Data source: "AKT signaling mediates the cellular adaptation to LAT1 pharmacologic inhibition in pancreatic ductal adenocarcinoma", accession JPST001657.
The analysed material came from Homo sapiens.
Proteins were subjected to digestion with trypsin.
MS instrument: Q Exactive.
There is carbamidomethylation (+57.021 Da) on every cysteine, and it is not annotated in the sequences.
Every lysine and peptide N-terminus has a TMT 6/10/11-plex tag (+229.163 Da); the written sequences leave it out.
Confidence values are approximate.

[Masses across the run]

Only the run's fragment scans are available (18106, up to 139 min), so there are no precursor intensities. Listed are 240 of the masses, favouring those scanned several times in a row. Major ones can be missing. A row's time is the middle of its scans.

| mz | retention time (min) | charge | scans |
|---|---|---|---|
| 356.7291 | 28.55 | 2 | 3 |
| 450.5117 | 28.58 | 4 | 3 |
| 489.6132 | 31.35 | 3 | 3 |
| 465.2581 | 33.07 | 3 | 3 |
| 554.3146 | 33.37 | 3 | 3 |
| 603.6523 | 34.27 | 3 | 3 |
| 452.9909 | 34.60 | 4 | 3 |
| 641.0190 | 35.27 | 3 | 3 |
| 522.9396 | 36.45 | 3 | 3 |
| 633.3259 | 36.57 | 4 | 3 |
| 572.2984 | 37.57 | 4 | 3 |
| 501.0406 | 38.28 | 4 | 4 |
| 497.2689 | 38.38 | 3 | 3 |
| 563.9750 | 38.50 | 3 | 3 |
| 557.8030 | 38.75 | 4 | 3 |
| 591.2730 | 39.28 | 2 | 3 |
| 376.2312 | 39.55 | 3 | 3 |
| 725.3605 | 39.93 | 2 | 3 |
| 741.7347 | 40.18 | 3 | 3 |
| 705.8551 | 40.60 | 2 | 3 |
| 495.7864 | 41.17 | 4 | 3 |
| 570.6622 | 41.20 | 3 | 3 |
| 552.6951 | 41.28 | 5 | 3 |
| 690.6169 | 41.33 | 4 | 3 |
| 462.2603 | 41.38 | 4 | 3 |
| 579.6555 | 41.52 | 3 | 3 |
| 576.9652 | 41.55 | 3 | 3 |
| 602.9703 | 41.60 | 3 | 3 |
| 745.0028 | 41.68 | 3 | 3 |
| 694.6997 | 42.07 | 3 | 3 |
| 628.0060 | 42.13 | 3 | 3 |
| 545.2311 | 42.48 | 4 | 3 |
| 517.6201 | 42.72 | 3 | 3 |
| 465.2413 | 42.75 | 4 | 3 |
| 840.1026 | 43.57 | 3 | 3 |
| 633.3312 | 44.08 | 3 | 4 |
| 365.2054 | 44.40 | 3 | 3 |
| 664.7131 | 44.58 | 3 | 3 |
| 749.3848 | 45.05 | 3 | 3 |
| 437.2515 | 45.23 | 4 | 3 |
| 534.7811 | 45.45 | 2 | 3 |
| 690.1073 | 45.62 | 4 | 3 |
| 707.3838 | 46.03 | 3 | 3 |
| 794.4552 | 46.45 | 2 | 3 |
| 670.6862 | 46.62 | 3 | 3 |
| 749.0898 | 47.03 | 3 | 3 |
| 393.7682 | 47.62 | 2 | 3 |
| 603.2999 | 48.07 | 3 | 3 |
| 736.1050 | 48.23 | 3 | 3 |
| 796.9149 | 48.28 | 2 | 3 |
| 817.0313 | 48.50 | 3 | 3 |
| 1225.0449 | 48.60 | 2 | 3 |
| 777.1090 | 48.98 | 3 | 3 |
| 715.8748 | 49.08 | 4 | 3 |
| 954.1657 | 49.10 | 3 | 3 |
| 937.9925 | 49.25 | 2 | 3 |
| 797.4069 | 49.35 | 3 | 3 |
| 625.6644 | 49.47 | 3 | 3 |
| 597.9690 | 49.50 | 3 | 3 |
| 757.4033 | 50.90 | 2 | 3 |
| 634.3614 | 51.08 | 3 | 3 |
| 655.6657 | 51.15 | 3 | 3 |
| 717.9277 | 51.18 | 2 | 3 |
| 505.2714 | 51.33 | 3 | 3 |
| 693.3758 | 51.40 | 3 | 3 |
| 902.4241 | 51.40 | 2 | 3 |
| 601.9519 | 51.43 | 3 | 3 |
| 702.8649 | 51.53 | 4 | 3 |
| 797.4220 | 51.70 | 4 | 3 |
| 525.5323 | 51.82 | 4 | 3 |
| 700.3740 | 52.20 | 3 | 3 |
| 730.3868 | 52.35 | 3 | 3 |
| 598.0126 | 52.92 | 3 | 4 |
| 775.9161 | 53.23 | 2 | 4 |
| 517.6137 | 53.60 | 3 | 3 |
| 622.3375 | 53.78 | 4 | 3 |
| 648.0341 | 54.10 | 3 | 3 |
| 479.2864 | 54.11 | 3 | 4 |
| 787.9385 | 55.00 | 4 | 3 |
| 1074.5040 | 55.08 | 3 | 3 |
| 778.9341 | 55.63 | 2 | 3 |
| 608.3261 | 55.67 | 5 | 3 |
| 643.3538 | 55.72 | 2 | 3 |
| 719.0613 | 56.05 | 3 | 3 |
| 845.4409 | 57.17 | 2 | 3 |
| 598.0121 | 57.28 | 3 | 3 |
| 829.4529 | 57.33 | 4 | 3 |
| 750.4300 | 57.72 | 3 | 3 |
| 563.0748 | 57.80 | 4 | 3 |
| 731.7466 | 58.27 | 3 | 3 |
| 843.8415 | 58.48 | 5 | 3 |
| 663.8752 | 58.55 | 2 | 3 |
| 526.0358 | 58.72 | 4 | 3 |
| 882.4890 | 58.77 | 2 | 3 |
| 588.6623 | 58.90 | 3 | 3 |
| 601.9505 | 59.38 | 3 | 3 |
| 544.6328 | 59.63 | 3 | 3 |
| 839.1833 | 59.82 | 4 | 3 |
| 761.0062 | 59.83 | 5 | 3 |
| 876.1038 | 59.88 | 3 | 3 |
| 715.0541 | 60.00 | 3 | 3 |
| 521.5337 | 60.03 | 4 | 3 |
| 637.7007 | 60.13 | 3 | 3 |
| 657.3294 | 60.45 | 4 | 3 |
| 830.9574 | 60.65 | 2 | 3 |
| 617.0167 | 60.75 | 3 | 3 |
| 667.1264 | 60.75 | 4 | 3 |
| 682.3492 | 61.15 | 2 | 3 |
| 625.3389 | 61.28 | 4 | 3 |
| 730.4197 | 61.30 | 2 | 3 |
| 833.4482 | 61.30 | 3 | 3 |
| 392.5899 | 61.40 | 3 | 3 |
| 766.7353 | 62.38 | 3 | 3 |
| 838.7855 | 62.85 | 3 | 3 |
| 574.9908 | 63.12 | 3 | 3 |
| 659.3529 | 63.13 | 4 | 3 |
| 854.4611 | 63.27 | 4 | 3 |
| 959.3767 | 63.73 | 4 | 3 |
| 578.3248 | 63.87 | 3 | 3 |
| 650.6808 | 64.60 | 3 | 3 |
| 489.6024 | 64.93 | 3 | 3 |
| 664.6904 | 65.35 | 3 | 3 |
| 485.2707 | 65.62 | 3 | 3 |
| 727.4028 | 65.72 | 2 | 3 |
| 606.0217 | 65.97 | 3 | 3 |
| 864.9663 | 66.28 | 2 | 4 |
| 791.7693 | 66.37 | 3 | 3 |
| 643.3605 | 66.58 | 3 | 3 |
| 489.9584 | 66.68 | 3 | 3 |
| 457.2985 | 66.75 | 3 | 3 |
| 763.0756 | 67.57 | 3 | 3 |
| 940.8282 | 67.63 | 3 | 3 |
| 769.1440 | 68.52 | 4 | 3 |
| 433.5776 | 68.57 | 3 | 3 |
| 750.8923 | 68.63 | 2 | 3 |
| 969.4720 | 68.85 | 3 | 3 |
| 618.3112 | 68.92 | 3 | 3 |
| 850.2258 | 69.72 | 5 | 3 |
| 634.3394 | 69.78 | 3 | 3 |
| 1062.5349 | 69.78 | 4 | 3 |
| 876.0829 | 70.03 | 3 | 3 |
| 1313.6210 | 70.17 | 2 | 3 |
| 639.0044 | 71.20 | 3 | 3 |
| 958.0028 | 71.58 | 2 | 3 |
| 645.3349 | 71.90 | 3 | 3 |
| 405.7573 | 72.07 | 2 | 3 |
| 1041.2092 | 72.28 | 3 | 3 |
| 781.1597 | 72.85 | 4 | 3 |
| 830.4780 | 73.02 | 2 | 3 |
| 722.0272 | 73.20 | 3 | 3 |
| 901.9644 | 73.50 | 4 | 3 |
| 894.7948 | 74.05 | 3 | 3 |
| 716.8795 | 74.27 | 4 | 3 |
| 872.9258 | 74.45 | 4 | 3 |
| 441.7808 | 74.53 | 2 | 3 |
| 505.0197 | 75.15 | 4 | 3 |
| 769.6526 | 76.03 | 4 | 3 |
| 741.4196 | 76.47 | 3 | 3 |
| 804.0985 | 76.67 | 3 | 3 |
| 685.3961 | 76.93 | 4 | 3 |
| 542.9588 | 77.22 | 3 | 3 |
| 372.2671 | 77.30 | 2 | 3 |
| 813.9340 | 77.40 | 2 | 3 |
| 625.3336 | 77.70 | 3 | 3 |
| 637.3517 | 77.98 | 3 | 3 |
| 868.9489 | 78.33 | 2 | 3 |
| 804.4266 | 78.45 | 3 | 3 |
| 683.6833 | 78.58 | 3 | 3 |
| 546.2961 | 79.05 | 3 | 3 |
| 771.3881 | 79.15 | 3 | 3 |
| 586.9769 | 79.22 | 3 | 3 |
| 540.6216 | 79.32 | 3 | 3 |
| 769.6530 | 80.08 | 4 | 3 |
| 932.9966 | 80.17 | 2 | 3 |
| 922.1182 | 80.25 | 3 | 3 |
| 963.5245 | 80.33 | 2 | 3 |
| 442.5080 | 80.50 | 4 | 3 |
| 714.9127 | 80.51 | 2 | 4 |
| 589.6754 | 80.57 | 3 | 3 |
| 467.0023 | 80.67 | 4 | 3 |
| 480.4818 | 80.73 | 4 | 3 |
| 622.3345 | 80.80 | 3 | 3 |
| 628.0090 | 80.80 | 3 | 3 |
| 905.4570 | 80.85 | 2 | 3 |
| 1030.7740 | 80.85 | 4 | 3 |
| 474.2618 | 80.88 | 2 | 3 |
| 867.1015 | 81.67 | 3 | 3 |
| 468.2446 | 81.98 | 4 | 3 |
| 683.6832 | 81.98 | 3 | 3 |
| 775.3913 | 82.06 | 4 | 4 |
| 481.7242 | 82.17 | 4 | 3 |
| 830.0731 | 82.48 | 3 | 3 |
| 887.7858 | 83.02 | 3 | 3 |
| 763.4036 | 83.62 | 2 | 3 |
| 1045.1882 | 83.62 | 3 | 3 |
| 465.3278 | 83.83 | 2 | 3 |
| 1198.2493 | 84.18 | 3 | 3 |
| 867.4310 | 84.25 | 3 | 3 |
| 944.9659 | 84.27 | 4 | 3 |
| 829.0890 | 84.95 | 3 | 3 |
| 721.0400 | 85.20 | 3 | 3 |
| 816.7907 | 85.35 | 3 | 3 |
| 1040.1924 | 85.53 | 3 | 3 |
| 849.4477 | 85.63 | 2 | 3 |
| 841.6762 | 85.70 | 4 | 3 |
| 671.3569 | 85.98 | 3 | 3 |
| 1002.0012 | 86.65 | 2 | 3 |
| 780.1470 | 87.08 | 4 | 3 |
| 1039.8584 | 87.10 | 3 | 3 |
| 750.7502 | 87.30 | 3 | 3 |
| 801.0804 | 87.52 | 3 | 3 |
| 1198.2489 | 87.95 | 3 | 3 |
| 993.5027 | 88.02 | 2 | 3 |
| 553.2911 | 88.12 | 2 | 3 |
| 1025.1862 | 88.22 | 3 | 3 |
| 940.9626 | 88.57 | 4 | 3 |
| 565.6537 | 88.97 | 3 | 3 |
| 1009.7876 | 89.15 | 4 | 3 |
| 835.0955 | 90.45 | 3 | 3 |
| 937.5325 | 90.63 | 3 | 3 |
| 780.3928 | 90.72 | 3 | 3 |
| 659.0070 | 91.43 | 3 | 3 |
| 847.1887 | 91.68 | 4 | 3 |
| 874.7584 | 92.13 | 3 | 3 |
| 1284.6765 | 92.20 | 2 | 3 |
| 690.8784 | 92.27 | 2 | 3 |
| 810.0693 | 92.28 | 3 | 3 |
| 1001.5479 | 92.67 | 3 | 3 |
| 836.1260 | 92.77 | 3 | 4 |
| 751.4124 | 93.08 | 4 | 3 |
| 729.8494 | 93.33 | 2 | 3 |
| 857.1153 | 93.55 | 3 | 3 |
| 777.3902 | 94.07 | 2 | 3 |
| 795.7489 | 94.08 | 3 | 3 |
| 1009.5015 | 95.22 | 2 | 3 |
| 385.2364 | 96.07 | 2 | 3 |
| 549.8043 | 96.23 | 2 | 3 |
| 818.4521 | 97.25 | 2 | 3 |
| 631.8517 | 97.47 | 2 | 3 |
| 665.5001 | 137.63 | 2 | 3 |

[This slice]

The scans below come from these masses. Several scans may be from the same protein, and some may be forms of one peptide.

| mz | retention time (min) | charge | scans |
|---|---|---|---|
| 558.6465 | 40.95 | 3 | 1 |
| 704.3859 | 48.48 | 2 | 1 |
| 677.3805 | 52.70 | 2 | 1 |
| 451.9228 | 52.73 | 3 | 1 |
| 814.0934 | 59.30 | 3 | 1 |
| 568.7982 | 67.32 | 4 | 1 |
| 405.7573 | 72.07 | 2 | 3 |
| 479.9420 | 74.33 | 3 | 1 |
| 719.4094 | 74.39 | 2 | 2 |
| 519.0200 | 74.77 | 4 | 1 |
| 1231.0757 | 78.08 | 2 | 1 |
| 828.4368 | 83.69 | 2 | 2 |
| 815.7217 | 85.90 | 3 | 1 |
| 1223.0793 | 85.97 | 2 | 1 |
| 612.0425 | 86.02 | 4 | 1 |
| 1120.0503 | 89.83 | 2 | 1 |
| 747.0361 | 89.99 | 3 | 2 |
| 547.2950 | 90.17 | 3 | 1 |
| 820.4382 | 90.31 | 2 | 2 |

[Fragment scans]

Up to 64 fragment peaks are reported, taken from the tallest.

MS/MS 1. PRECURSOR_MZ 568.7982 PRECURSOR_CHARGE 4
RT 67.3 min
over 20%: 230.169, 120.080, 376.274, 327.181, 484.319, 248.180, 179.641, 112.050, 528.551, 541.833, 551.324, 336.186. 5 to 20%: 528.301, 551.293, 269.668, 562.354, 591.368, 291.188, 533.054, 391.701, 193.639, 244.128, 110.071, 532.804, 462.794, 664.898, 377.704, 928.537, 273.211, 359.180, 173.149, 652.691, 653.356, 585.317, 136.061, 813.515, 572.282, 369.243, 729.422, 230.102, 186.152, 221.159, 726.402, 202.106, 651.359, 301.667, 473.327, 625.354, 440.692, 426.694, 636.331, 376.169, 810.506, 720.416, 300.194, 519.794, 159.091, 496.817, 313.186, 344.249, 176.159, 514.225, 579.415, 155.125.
Ranked matches:
  RM[+15.9949]S[+79.9663]DEFVDSFKK | 0.99
Source protein: Bcl2-associated agonist of cell death (BAD, Q92934)
Annotated peaks:
376.27: y1
484.32: y4++
541.83: y5++
591.37: y6++
664.90: y7++
729.42: y8++
193.64: b1++
720.42: y8-H2O++
301.67: b3-H3PO4++
359.18: b4-H3PO4++
120.08: immonium F
230.17: whole tag

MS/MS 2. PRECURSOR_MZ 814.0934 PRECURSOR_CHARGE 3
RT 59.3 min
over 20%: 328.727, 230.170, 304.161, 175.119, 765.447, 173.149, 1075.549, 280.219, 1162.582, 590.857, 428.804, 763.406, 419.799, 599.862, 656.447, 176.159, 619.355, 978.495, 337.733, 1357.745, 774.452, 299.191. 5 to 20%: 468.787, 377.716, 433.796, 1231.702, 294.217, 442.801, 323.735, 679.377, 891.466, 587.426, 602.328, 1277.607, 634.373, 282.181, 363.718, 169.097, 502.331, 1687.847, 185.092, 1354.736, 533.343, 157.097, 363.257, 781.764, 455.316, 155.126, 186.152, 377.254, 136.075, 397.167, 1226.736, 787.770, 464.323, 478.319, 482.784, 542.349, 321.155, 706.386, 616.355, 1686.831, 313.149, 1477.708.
Ranked matches:
  KS[+79.9663]PLAQDSPSQGSPALYR | 0.99
Source protein: Cell division cycle-associated protein 2 (CDCA2, Q69YH5)
Annotated peaks:
175.12: y1
619.36: y5
706.39: y6
763.41: y7
891.47: y8
978.50: y9
1075.55: y10
1162.58: y11
1277.61: y12
1686.83: y16
587.43: b1
294.22: b1++
377.72: b2++
482.78: b4++
321.16: y2-NH3
602.33: y5-NH3
656.45: b2-H3PO4
328.73: b2-H3PO4++
377.25: b3-H3PO4++
433.80: b4-H3PO4++
533.34: b6-H3PO4++
590.86: b7-H3PO4++
634.37: b8-H3PO4++
157.10: internal-SP-CO
169.10: internal-PA
185.09: internal-SP
282.18: internal-PLA
313.15: internal-PSQ
136.08: immonium Y
230.17: whole tag
1687.85: y16 isotope

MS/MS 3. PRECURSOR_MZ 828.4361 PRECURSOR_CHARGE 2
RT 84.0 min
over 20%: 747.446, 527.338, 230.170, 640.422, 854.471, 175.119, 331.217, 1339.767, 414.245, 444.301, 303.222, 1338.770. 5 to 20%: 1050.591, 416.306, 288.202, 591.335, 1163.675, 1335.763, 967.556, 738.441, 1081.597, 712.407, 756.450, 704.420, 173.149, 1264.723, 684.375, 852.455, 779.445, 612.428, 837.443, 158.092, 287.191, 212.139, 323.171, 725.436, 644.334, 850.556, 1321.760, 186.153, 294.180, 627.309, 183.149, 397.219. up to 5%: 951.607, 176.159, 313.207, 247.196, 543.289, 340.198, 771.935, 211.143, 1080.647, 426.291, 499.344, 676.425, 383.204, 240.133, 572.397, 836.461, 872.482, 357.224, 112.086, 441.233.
Ranked matches:
  TLM[+15.9949]LPLTEGS[+79.9663]LR | 0.99
Source protein: Mitoguardin 2 (MIGA2, Q7L4E1)
Annotated peaks:
175.12: y1
288.20: y2
331.22: b1
444.30: b2
591.34: b3
704.42: b4
158.09: y1-NH3
357.22: y3-H3PO4
414.25: y4-H3PO4
543.29: y5-H3PO4
644.33: y6-H3PO4
854.47: y8-H3PO4
967.56: y9-H3PO4
426.29: b2-H2O
527.34: b3-CH4SO
640.42: b4-CH4SO
850.56: b6-CH4SO
951.61: b7-CH4SO
1080.65: b8-CH4SO
303.22: a1
416.31: a2
676.43: a4
779.45: p-H3PO4++
441.23: internal-PLTE
112.09: immonium R-NH3
230.17: whole tag

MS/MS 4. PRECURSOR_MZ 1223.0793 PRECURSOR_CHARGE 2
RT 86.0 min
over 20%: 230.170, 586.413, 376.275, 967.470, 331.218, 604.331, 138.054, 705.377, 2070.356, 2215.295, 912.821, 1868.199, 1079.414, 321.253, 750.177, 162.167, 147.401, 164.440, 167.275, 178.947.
Ranked matches:
  TICTFDSSGFESMS[+79.9663]PIK | 0.65
  TICTFDSSGFES[+79.9663]MSPIK | 0.15
  TICTFDSS[+79.9663]GFESMSPIK | 0.05
  TICTFDS[+79.9663]SGFESMSPIK | 0.05
Source protein: Cell division cycle-associated protein 2 (CDCA2, Q69YH5)
Annotated peaks, taking the likeliest candidate:
376.28: y1
586.41: y3
331.22: b1
604.33: b3
705.38: b4
967.47: b6
230.17: whole tag

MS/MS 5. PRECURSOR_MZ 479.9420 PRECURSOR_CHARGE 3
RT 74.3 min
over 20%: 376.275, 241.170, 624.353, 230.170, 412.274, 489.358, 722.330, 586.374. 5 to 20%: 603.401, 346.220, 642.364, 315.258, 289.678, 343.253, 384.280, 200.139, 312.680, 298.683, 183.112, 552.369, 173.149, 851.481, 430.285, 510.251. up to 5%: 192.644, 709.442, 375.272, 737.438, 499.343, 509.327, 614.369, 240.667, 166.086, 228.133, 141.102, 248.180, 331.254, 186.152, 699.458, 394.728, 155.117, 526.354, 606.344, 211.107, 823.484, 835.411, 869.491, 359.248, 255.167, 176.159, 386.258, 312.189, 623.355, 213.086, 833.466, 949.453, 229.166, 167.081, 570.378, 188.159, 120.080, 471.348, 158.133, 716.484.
Ranked matches:
  IS[+79.9663]PDLNIK | 0.99
Source protein: Cell division cycle-associated protein 2 (CDCA2, Q69YH5)
Annotated peaks:
376.28: y1
489.36: y2
603.40: y3
716.48: y4
343.25: b1
510.25: b2
722.33: b4
835.41: b5
949.45: b6
359.25: y1-NH3
471.35: y2-H2O
586.37: y3-NH3
699.46: y4-NH3
412.27: b2-H3PO4
509.33: b3-H3PO4
624.35: b4-H3PO4
737.44: b5-H3PO4
851.48: b6-H3PO4
315.26: a1
200.14: internal-LN-CO
213.09: internal-PD
228.13: internal-LN
230.17: whole tag

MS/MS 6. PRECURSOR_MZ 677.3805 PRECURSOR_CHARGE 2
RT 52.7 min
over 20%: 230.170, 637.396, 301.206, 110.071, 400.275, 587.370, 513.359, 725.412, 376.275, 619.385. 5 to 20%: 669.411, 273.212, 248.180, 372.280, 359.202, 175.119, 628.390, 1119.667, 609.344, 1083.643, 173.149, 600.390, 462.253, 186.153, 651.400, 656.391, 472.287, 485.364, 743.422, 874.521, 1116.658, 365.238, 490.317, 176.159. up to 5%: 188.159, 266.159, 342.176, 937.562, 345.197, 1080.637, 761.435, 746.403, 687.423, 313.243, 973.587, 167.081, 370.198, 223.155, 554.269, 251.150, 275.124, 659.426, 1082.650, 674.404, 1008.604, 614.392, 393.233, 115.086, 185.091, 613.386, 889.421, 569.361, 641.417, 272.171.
Ranked matches:
  AVLSS[+79.9663]PNK | 0.95
Source protein: Cell division cycle-associated protein 2 (CDCA2, Q69YH5)
Annotated peaks:
376.28: y1
490.32: y2
587.37: y3
301.21: b1
400.28: b2
513.36: b3
600.39: b4
569.36: y3-H2O
656.39: y4-H3PO4
743.42: y5-H3PO4
669.41: b5-H3PO4
273.21: a1
372.28: a2
485.36: a3
628.39: p-H3PO4++
230.17: whole tag

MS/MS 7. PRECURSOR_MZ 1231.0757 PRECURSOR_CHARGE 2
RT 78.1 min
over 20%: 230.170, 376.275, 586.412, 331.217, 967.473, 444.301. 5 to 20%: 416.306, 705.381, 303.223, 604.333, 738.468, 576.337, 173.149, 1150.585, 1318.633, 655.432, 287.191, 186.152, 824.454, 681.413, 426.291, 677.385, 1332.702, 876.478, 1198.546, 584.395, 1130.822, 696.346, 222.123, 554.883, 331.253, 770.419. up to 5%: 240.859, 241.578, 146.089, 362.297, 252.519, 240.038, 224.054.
Ranked matches:
  TICTFDSSGFESM[+15.9949]S[+79.9663]PIK | 0.95
Source protein: Cell division cycle-associated protein 2 (CDCA2, Q69YH5)
Annotated peaks:
376.28: y1
586.41: y3
331.22: b1
444.30: b2
604.33: b3
705.38: b4
967.47: b6
655.43: y4-H3PO4
426.29: b2-H2O
303.22: a1
416.31: a2
576.34: a3
677.39: a4
230.17: whole tag

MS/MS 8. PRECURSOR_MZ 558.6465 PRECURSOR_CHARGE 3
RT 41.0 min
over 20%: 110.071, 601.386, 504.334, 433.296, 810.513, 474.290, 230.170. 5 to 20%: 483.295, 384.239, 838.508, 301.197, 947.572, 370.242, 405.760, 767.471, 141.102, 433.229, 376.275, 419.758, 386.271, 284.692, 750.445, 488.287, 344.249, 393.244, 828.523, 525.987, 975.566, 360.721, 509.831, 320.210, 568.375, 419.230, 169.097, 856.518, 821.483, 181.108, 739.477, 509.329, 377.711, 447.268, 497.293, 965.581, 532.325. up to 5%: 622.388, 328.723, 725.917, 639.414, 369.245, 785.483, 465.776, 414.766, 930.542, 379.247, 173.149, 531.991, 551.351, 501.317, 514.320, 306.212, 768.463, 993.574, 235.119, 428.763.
Ranked matches:
  RLS[+79.9663]AQAHPAGK | 0.99
Source protein: Autophagy-related protein 2 homolog A (ATG2A, Q2TAZ0)
Annotated peaks:
376.28: y1
433.30: y2
504.33: y3
601.39: y4
301.20: y4++
386.27: b1
433.23: b5++
568.38: b3-H3PO4
284.69: b3-H3PO4++
639.41: b4-H3PO4
320.21: b4-H3PO4++
767.47: b5-H3PO4
384.24: b5-H3PO4++
838.51: b6-H3PO4
419.76: b6-H3PO4++
975.57: b7-H3PO4
488.29: b7-H3PO4++
525.99: p-H3PO4+++
141.10: internal-PA-CO
169.10: internal-PA
235.12: internal-HP
110.07: immonium H
230.17: whole tag

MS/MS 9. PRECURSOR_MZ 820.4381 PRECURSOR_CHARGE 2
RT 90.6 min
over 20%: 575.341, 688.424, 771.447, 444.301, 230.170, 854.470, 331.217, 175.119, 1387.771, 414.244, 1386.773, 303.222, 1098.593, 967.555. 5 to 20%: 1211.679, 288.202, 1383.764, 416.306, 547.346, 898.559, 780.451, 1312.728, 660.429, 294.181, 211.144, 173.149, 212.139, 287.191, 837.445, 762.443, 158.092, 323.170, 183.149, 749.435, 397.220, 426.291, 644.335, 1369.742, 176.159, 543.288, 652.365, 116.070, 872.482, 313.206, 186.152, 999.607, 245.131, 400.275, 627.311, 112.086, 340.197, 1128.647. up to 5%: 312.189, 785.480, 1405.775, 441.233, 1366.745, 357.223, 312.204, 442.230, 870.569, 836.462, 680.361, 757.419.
Against scan 3, the neutral mass is about 16.00 Da lighter. Recurring here: scan 3's b1, b2, y1 and y2. Moved by the same mass: scan 3's b3 to 575.34, b4 to 688.42.
Ranked matches:
  TLMLPLTEGS[+79.9663]LR | 0.99
Source protein: Mitoguardin 2 (MIGA2, Q7L4E1)
Annotated peaks:
175.12: y1
288.20: y2
331.22: b1
444.30: b2
575.34: b3
688.42: b4
785.48: b5
898.56: b6
999.61: b7
1128.65: b8
158.09: y1-NH3
357.22: y3-H3PO4
414.24: y4-H3PO4
543.29: y5-H3PO4
644.34: y6-H3PO4
757.42: y7-H3PO4
854.47: y8-H3PO4
967.56: y9-H3PO4
1098.59: y10-H3PO4
1211.68: y11-H3PO4
426.29: b2-H2O
303.22: a1
416.31: a2
547.35: a3
660.43: a4
870.57: a6
771.45: p-H3PO4++
183.15: internal-LP-CO
211.14: internal-LP
245.13: internal-LM
294.18: internal-PLT-H2O
312.19: internal-PLT
441.23: internal-PLTE
112.09: immonium R-NH3
230.17: whole tag

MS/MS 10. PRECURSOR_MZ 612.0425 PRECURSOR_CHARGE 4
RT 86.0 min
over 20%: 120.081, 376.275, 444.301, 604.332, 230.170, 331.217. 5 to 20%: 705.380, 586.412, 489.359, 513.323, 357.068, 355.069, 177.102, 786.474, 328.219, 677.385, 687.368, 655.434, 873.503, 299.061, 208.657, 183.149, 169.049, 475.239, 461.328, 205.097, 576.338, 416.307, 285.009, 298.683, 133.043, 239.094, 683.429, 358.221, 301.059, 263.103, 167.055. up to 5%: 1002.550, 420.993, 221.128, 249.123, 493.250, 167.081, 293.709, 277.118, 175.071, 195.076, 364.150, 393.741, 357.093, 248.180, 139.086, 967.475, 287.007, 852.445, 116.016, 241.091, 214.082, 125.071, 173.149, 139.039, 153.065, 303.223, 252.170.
Relative to scan 7, the neutral mass is about 16.00 Da lighter. Recurring here: that scan's b1, b2, b3, b4, b6, y1 and y3.
Ranked matches:
  TICTFDSSGFESMS[+79.9663]PIK | 0.99
Source protein: Cell division cycle-associated protein 2 (CDCA2, Q69YH5)
Annotated peaks:
376.28: y1
489.36: y2
586.41: y3
293.71: y3++
331.22: b1
444.30: b2
604.33: b3
705.38: b4
852.45: b5
967.48: b6
655.43: y4-H3PO4
328.22: y4-H3PO4++
786.47: y5-H3PO4
393.74: y5-H3PO4++
873.50: y6-H3PO4
1002.55: y7-H3PO4
687.37: b4-H2O
303.22: a1
416.31: a2
576.34: a3
677.39: a4
175.07: internal-SS
177.10: internal-GF-CO
205.10: internal-GF
221.13: internal-TF-CO
249.12: internal-TF
263.10: internal-FD
277.12: internal-FE
364.15: internal-TFD
120.08: immonium F
133.04: immonium C(cam)
230.17: whole tag

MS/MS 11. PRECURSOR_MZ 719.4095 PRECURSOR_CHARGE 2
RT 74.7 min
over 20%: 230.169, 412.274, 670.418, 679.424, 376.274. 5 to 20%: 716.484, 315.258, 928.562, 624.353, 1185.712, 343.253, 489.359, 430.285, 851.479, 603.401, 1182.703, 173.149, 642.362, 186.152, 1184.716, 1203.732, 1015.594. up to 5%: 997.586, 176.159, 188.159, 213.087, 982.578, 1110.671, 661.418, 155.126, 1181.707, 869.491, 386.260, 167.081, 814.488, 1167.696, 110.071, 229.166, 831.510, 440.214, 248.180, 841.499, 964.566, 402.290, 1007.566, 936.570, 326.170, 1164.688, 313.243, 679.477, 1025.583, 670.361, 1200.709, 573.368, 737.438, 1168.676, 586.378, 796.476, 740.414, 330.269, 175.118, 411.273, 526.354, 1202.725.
The same neutral mass as scan 5, in a different charge state and at about the same time. Recurring here: scan 5's b1, y1, y2, y3 and y4.
Ranked matches:
  IS[+79.9663]PDLNIK | 0.99
Source protein: Cell division cycle-associated protein 2 (CDCA2, Q69YH5)
Annotated peaks:
376.27: y1
489.36: y2
603.40: y3
716.48: y4
831.51: y5
928.56: y6
343.25: b1
586.38: y3-NH3
814.49: y5-NH3
997.59: y7-H3PO4
412.27: b2-H3PO4
624.35: b4-H3PO4
737.44: b5-H3PO4
851.48: b6-H3PO4
964.57: b7-H3PO4
315.26: a1
670.42: p-H3PO4++
213.09: internal-PD
326.17: internal-PDL
440.21: internal-PDLN
230.17: whole tag

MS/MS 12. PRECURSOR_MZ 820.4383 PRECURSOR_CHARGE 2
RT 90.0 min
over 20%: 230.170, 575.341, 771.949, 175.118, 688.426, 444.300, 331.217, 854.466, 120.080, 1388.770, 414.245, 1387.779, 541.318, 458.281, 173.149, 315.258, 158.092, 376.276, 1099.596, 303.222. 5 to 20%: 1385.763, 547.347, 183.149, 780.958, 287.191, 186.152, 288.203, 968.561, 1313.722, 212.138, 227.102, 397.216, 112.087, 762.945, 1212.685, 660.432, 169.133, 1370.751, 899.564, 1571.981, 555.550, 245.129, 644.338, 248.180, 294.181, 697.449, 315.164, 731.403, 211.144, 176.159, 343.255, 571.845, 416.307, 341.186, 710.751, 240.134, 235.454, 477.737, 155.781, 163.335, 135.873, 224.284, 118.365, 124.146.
Same precursor as scan 9. Shared peaks include scan 9's b1, b2, b3, b4, y1 and y2.
Ranked matches:
  TLMLPLTEGS[+79.9663]LR | 0.95
  TLMLPLT[+79.9663]EGSLR | 0.05
Source protein: Mitoguardin 2 (MIGA2, Q7L4E1)
Annotated peaks, taking the likeliest candidate:
175.12: y1
288.20: y2
331.22: b1
444.30: b2
575.34: b3
688.43: b4
158.09: y1-NH3
414.25: y4-H3PO4
644.34: y6-H3PO4
854.47: y8-H3PO4
303.22: a1
416.31: a2
547.35: a3
660.43: a4
112.09: immonium R-NH3
230.17: whole tag

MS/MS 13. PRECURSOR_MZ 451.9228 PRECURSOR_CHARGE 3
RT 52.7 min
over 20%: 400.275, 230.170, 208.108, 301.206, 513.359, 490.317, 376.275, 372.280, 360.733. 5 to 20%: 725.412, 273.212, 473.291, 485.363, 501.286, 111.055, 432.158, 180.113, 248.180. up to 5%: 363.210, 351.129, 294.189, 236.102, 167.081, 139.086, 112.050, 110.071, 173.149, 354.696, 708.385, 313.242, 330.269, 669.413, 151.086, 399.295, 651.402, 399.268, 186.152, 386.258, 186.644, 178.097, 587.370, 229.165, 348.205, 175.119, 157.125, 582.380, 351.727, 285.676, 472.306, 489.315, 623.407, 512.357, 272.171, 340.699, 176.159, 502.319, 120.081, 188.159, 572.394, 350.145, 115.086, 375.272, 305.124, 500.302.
Same neutral mass as scan 6, at another charge and at about the same time. Shared peaks include that scan's b1, b2, b3, y1, y2 and y3.
Ranked matches:
  AVLSS[+79.9663]PNK | 0.70
  AVLS[+79.9663]SPNK | 0.30
Source protein: Cell division cycle-associated protein 2 (CDCA2, Q69YH5)
Annotated peaks, taking the likeliest candidate:
376.28: y1
490.32: y2
587.37: y3
294.19: y3++
301.21: b1
400.28: b2
513.36: b3
472.31: y2-H2O
473.29: y2-NH3
285.68: y3-NH3++
582.38: b4-H2O
669.41: b5-H3PO4
273.21: a1
372.28: a2
485.36: a3
230.17: whole tag

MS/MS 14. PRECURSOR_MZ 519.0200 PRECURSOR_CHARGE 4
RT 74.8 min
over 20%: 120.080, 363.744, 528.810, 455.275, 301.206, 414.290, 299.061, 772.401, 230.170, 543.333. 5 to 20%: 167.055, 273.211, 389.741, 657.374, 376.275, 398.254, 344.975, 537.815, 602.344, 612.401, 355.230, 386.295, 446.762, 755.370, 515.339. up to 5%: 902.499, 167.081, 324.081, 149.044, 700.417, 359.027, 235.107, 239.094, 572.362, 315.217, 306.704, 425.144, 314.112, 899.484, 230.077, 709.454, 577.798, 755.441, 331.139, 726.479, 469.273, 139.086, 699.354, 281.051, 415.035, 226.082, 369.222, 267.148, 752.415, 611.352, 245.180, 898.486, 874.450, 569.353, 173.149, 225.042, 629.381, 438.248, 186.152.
Ranked matches:
  ALENDFFNS[+79.9663]PPRK | 0.99
Source protein: RNA polymerase I-specific transcription initiation factor RRN3 (RRN3, Q9NYV6) (or a close relative)
Annotated peaks:
376.28: y1
315.22: y3++
726.48: y4
363.74: y4++
577.80: y7++
301.21: b1
414.29: b2
543.33: b3
657.37: b4
772.40: b5
612.40: y3-NH3
306.70: y3-NH3++
709.45: y4-NH3
355.23: y4-NH3++
398.25: y5-H3PO4++
455.28: y6-H3PO4++
528.81: y7-H3PO4++
602.34: y8-H3PO4++
755.37: b5-NH3
273.21: a1
386.30: a2
515.34: a3
629.38: a4
230.08: internal-ND
120.08: immonium F
230.17: whole tag

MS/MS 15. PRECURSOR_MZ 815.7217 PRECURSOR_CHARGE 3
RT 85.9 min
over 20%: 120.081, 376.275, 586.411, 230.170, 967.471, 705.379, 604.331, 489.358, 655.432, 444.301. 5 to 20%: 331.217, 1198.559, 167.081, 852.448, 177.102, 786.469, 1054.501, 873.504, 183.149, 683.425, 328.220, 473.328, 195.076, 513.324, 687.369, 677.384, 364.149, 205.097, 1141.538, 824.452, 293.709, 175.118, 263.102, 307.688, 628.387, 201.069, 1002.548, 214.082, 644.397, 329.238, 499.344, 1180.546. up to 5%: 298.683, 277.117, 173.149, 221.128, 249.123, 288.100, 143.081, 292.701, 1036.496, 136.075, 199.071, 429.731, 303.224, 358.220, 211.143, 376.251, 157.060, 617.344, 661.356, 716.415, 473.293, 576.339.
The same neutral mass as scan 10, at another charge and at about the same time. Shared peaks include that scan's b3, b4, b5, b6, y1, y2, y3 and y3++.
Ranked matches:
  TICTFDSSGFESMS[+79.9663]PIK | 0.99
Source protein: Cell division cycle-associated protein 2 (CDCA2, Q69YH5)
Annotated peaks:
376.28: y1
489.36: y2
586.41: y3
293.71: y3++
331.22: b1
444.30: b2
604.33: b3
705.38: b4
852.45: b5
967.47: b6
1054.50: b7
1141.54: b8
1198.56: b9
655.43: y4-H3PO4
328.22: y4-H3PO4++
786.47: y5-H3PO4
873.50: y6-H3PO4
1002.55: y7-H3PO4
687.37: b4-H2O
1036.50: b7-H2O
1180.55: b9-H2O
303.22: a1
576.34: a3
677.38: a4
824.45: a5
177.10: internal-GF-CO
183.15: internal-PI-CO
205.10: internal-GF
211.14: internal-PI
221.13: internal-TF-CO
249.12: internal-TF
263.10: internal-FD
277.12: internal-FE
364.15: internal-TFD
120.08: immonium F
230.17: whole tag

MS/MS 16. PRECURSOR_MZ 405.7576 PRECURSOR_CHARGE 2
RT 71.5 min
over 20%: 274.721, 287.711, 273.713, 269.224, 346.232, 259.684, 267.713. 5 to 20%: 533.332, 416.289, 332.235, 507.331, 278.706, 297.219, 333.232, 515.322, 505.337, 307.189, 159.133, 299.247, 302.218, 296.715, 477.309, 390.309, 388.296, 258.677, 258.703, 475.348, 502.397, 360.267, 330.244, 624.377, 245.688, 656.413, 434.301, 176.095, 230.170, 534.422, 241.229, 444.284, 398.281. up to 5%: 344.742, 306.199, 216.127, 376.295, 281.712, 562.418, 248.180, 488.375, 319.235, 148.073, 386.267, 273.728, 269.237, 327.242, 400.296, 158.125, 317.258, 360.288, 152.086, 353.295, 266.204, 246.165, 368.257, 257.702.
Ranked matches: no peptide assigned

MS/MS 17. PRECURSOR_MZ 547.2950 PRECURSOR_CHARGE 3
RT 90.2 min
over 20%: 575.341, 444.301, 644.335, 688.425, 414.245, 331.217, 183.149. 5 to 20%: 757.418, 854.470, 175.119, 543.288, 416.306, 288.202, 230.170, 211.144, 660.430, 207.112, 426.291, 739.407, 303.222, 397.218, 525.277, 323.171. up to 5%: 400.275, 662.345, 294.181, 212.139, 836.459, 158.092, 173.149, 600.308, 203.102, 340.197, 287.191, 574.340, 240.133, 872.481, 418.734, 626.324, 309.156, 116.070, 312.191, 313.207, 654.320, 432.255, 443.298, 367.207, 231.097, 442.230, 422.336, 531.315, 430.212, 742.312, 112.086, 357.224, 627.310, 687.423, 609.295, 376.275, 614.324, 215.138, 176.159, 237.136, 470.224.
The same neutral mass as scan 12, at another charge and at about the same time. The peaks in common include scan 12's b1, b2, b3, b4, y1 and y2.
Ranked matches:
  TLMLPLTEGS[+79.9663]LR | 0.95
Source protein: Mitoguardin 2 (MIGA2, Q7L4E1)
Annotated peaks:
175.12: y1
288.20: y2
742.31: y6
331.22: b1
444.30: b2
575.34: b3
688.43: b4
158.09: y1-NH3
357.22: y3-H3PO4
414.25: y4-H3PO4
543.29: y5-H3PO4
644.34: y6-H3PO4
757.42: y7-H3PO4
854.47: y8-H3PO4
426.29: b2-H2O
303.22: a1
416.31: a2
660.43: a4
183.15: internal-LP-CO
203.10: internal-TE-CO
211.14: internal-LP
215.14: internal-LT
231.10: internal-TE
294.18: internal-PLT-H2O
312.19: internal-PLT
112.09: immonium R-NH3
230.17: whole tag

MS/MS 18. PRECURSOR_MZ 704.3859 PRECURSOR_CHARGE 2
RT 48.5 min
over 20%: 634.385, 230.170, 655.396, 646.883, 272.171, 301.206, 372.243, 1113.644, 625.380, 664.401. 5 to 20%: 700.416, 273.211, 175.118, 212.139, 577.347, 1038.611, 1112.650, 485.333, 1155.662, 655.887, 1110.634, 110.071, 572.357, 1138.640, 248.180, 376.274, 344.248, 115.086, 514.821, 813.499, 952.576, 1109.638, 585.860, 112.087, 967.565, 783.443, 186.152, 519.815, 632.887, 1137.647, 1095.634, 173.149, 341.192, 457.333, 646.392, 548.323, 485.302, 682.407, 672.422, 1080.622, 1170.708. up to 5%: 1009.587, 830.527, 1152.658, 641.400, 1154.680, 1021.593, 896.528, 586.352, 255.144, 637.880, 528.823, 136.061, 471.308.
Ranked matches:
  AAISQLRS[+79.9663]PR | 0.99
Source protein: Serine/threonine-protein kinase OSR1 (OXSR1, O95747)
Annotated peaks:
175.12: y1
272.17: y2
301.21: b1
372.24: b2
572.36: b4
700.42: b5
813.50: b6
485.30: b7++
255.14: y2-NH3
341.19: y3-H3PO4
1009.59: y9-H3PO4
682.41: b5-H2O
952.58: b7-NH3
519.82: b8-H3PO4++
273.21: a1
344.25: a2
457.33: a3
672.42: a5
655.40: p-H3PO4++
112.09: immonium R-NH3
230.17: whole tag

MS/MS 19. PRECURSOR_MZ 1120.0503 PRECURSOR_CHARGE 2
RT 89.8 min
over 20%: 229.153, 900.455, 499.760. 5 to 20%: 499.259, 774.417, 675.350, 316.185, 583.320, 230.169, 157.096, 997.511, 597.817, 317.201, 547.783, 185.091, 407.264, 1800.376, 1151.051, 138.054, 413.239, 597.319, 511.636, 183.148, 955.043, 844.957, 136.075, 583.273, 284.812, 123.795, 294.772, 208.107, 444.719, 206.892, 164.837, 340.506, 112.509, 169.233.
Ranked matches:
  SPSSSVGS[+79.9663]PPVLYMQPSPL | 0.90
Source protein: RNA polymerase I-specific transcription initiation factor RRN3 (RRN3, Q9NYV6)
Annotated peaks:
229.15: y2
316.19: y3
413.24: y4
317.20: b1
675.35: b5
774.42: b6
900.46: b8-H3PO4
997.51: b9-H3PO4
157.10: internal-VG
185.09: internal-PS
407.26: internal-PPVL
136.08: immonium Y
230.17: whole tag

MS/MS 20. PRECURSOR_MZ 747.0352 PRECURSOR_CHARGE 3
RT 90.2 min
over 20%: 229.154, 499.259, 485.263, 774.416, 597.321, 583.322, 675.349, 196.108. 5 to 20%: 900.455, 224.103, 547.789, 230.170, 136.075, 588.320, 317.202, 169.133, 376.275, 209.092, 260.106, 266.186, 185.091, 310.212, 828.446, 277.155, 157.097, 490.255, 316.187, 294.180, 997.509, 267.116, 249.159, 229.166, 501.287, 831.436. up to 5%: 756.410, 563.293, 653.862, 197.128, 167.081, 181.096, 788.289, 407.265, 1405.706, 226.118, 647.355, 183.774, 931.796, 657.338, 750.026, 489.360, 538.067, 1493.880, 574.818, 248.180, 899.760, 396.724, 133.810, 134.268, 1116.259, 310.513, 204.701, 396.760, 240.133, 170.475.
The same neutral mass as scan 19, at another charge and at about the same time. Recurring here: scan 19's b1, b5, b6, y2 and y3.
Ranked matches:
  SPSSSVGS[+79.9663]PPVLYMQPSPL | 0.99
Source protein: RNA polymerase I-specific transcription initiation factor RRN3 (RRN3, Q9NYV6)
Annotated peaks:
229.15: y2
316.19: y3
317.20: b1
501.29: b3
588.32: b4
675.35: b5
774.42: b6
831.44: b7
657.34: b5-H2O
756.41: b6-H2O
900.46: b8-H3PO4
997.51: b9-H3PO4
647.36: a5
294.18: internal-PPV
310.21: internal-PVL
407.27: internal-PPVL
136.08: immonium Y
230.17: whole tag

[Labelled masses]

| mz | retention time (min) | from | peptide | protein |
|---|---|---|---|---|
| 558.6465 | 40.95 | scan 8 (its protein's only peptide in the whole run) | RLS[+79.9663]AQAHPAGK | ATG2A (rests on one peptide) |
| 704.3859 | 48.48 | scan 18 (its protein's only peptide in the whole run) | AAISQLRS[+79.9663]PR | OXSR1 (rests on one peptide) |
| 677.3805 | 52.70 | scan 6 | AVLSS[+79.9663]PNK | CDCA2 |
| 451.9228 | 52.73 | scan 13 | AVLSS[+79.9663]PNK (site uncertain) | CDCA2 |
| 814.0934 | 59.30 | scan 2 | KS[+79.9663]PLAQDSPSQGSPALYR | CDCA2 |
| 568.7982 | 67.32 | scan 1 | RM[+15.9949]S[+79.9663]DEFVDSFKK | BAD |
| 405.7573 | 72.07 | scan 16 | unknown | - |
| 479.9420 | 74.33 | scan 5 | IS[+79.9663]PDLNIK | CDCA2 |
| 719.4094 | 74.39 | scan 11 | IS[+79.9663]PDLNIK | CDCA2 |
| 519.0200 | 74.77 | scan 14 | ALENDFFNS[+79.9663]PPRK | RRN3 (or a close relative) |
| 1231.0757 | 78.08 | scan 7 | TICTFDSSGFESM[+15.9949]S[+79.9663]PIK | CDCA2 |
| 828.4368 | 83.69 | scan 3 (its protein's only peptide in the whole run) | TLM[+15.9949]LPLTEGS[+79.9663]LR | MIGA2 (rests on one peptide) |
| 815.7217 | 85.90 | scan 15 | TICTFDSSGFESMS[+79.9663]PIK | CDCA2 |
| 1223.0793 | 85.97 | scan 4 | TICTFDSSGFESMS[+79.9663]PIK (site uncertain) | CDCA2 |
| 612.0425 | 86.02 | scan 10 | TICTFDSSGFESMS[+79.9663]PIK | CDCA2 |
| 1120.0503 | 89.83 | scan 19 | SPSSSVGS[+79.9663]PPVLYMQPSPL | RRN3 |
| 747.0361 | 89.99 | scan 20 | SPSSSVGS[+79.9663]PPVLYMQPSPL | RRN3 |
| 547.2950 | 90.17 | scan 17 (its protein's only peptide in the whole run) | TLMLPLTEGS[+79.9663]LR | MIGA2 (rests on one peptide) |
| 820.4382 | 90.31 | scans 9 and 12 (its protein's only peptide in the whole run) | TLMLPLTEGS[+79.9663]LR | MIGA2 (rests on one peptide) |

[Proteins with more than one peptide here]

- Scans 2, 4, 5, 6, 7, 10, 11, 13 and 15: 4 peptides of Cell division cycle-associated protein 2 (CDCA2, Q69YH5). These scans cover residues 119-136, 466-473, 755-762 and 923-939 of its 1023 residues.
- Scans 14, 19 and 20: 2 peptides of RNA polymerase I-specific transcription initiation factor RRN3 (RRN3, Q9NYV6). These scans cover residues 36-48 and 633-651 of its 651 residues. 1 of the peptides could also come from a close relative.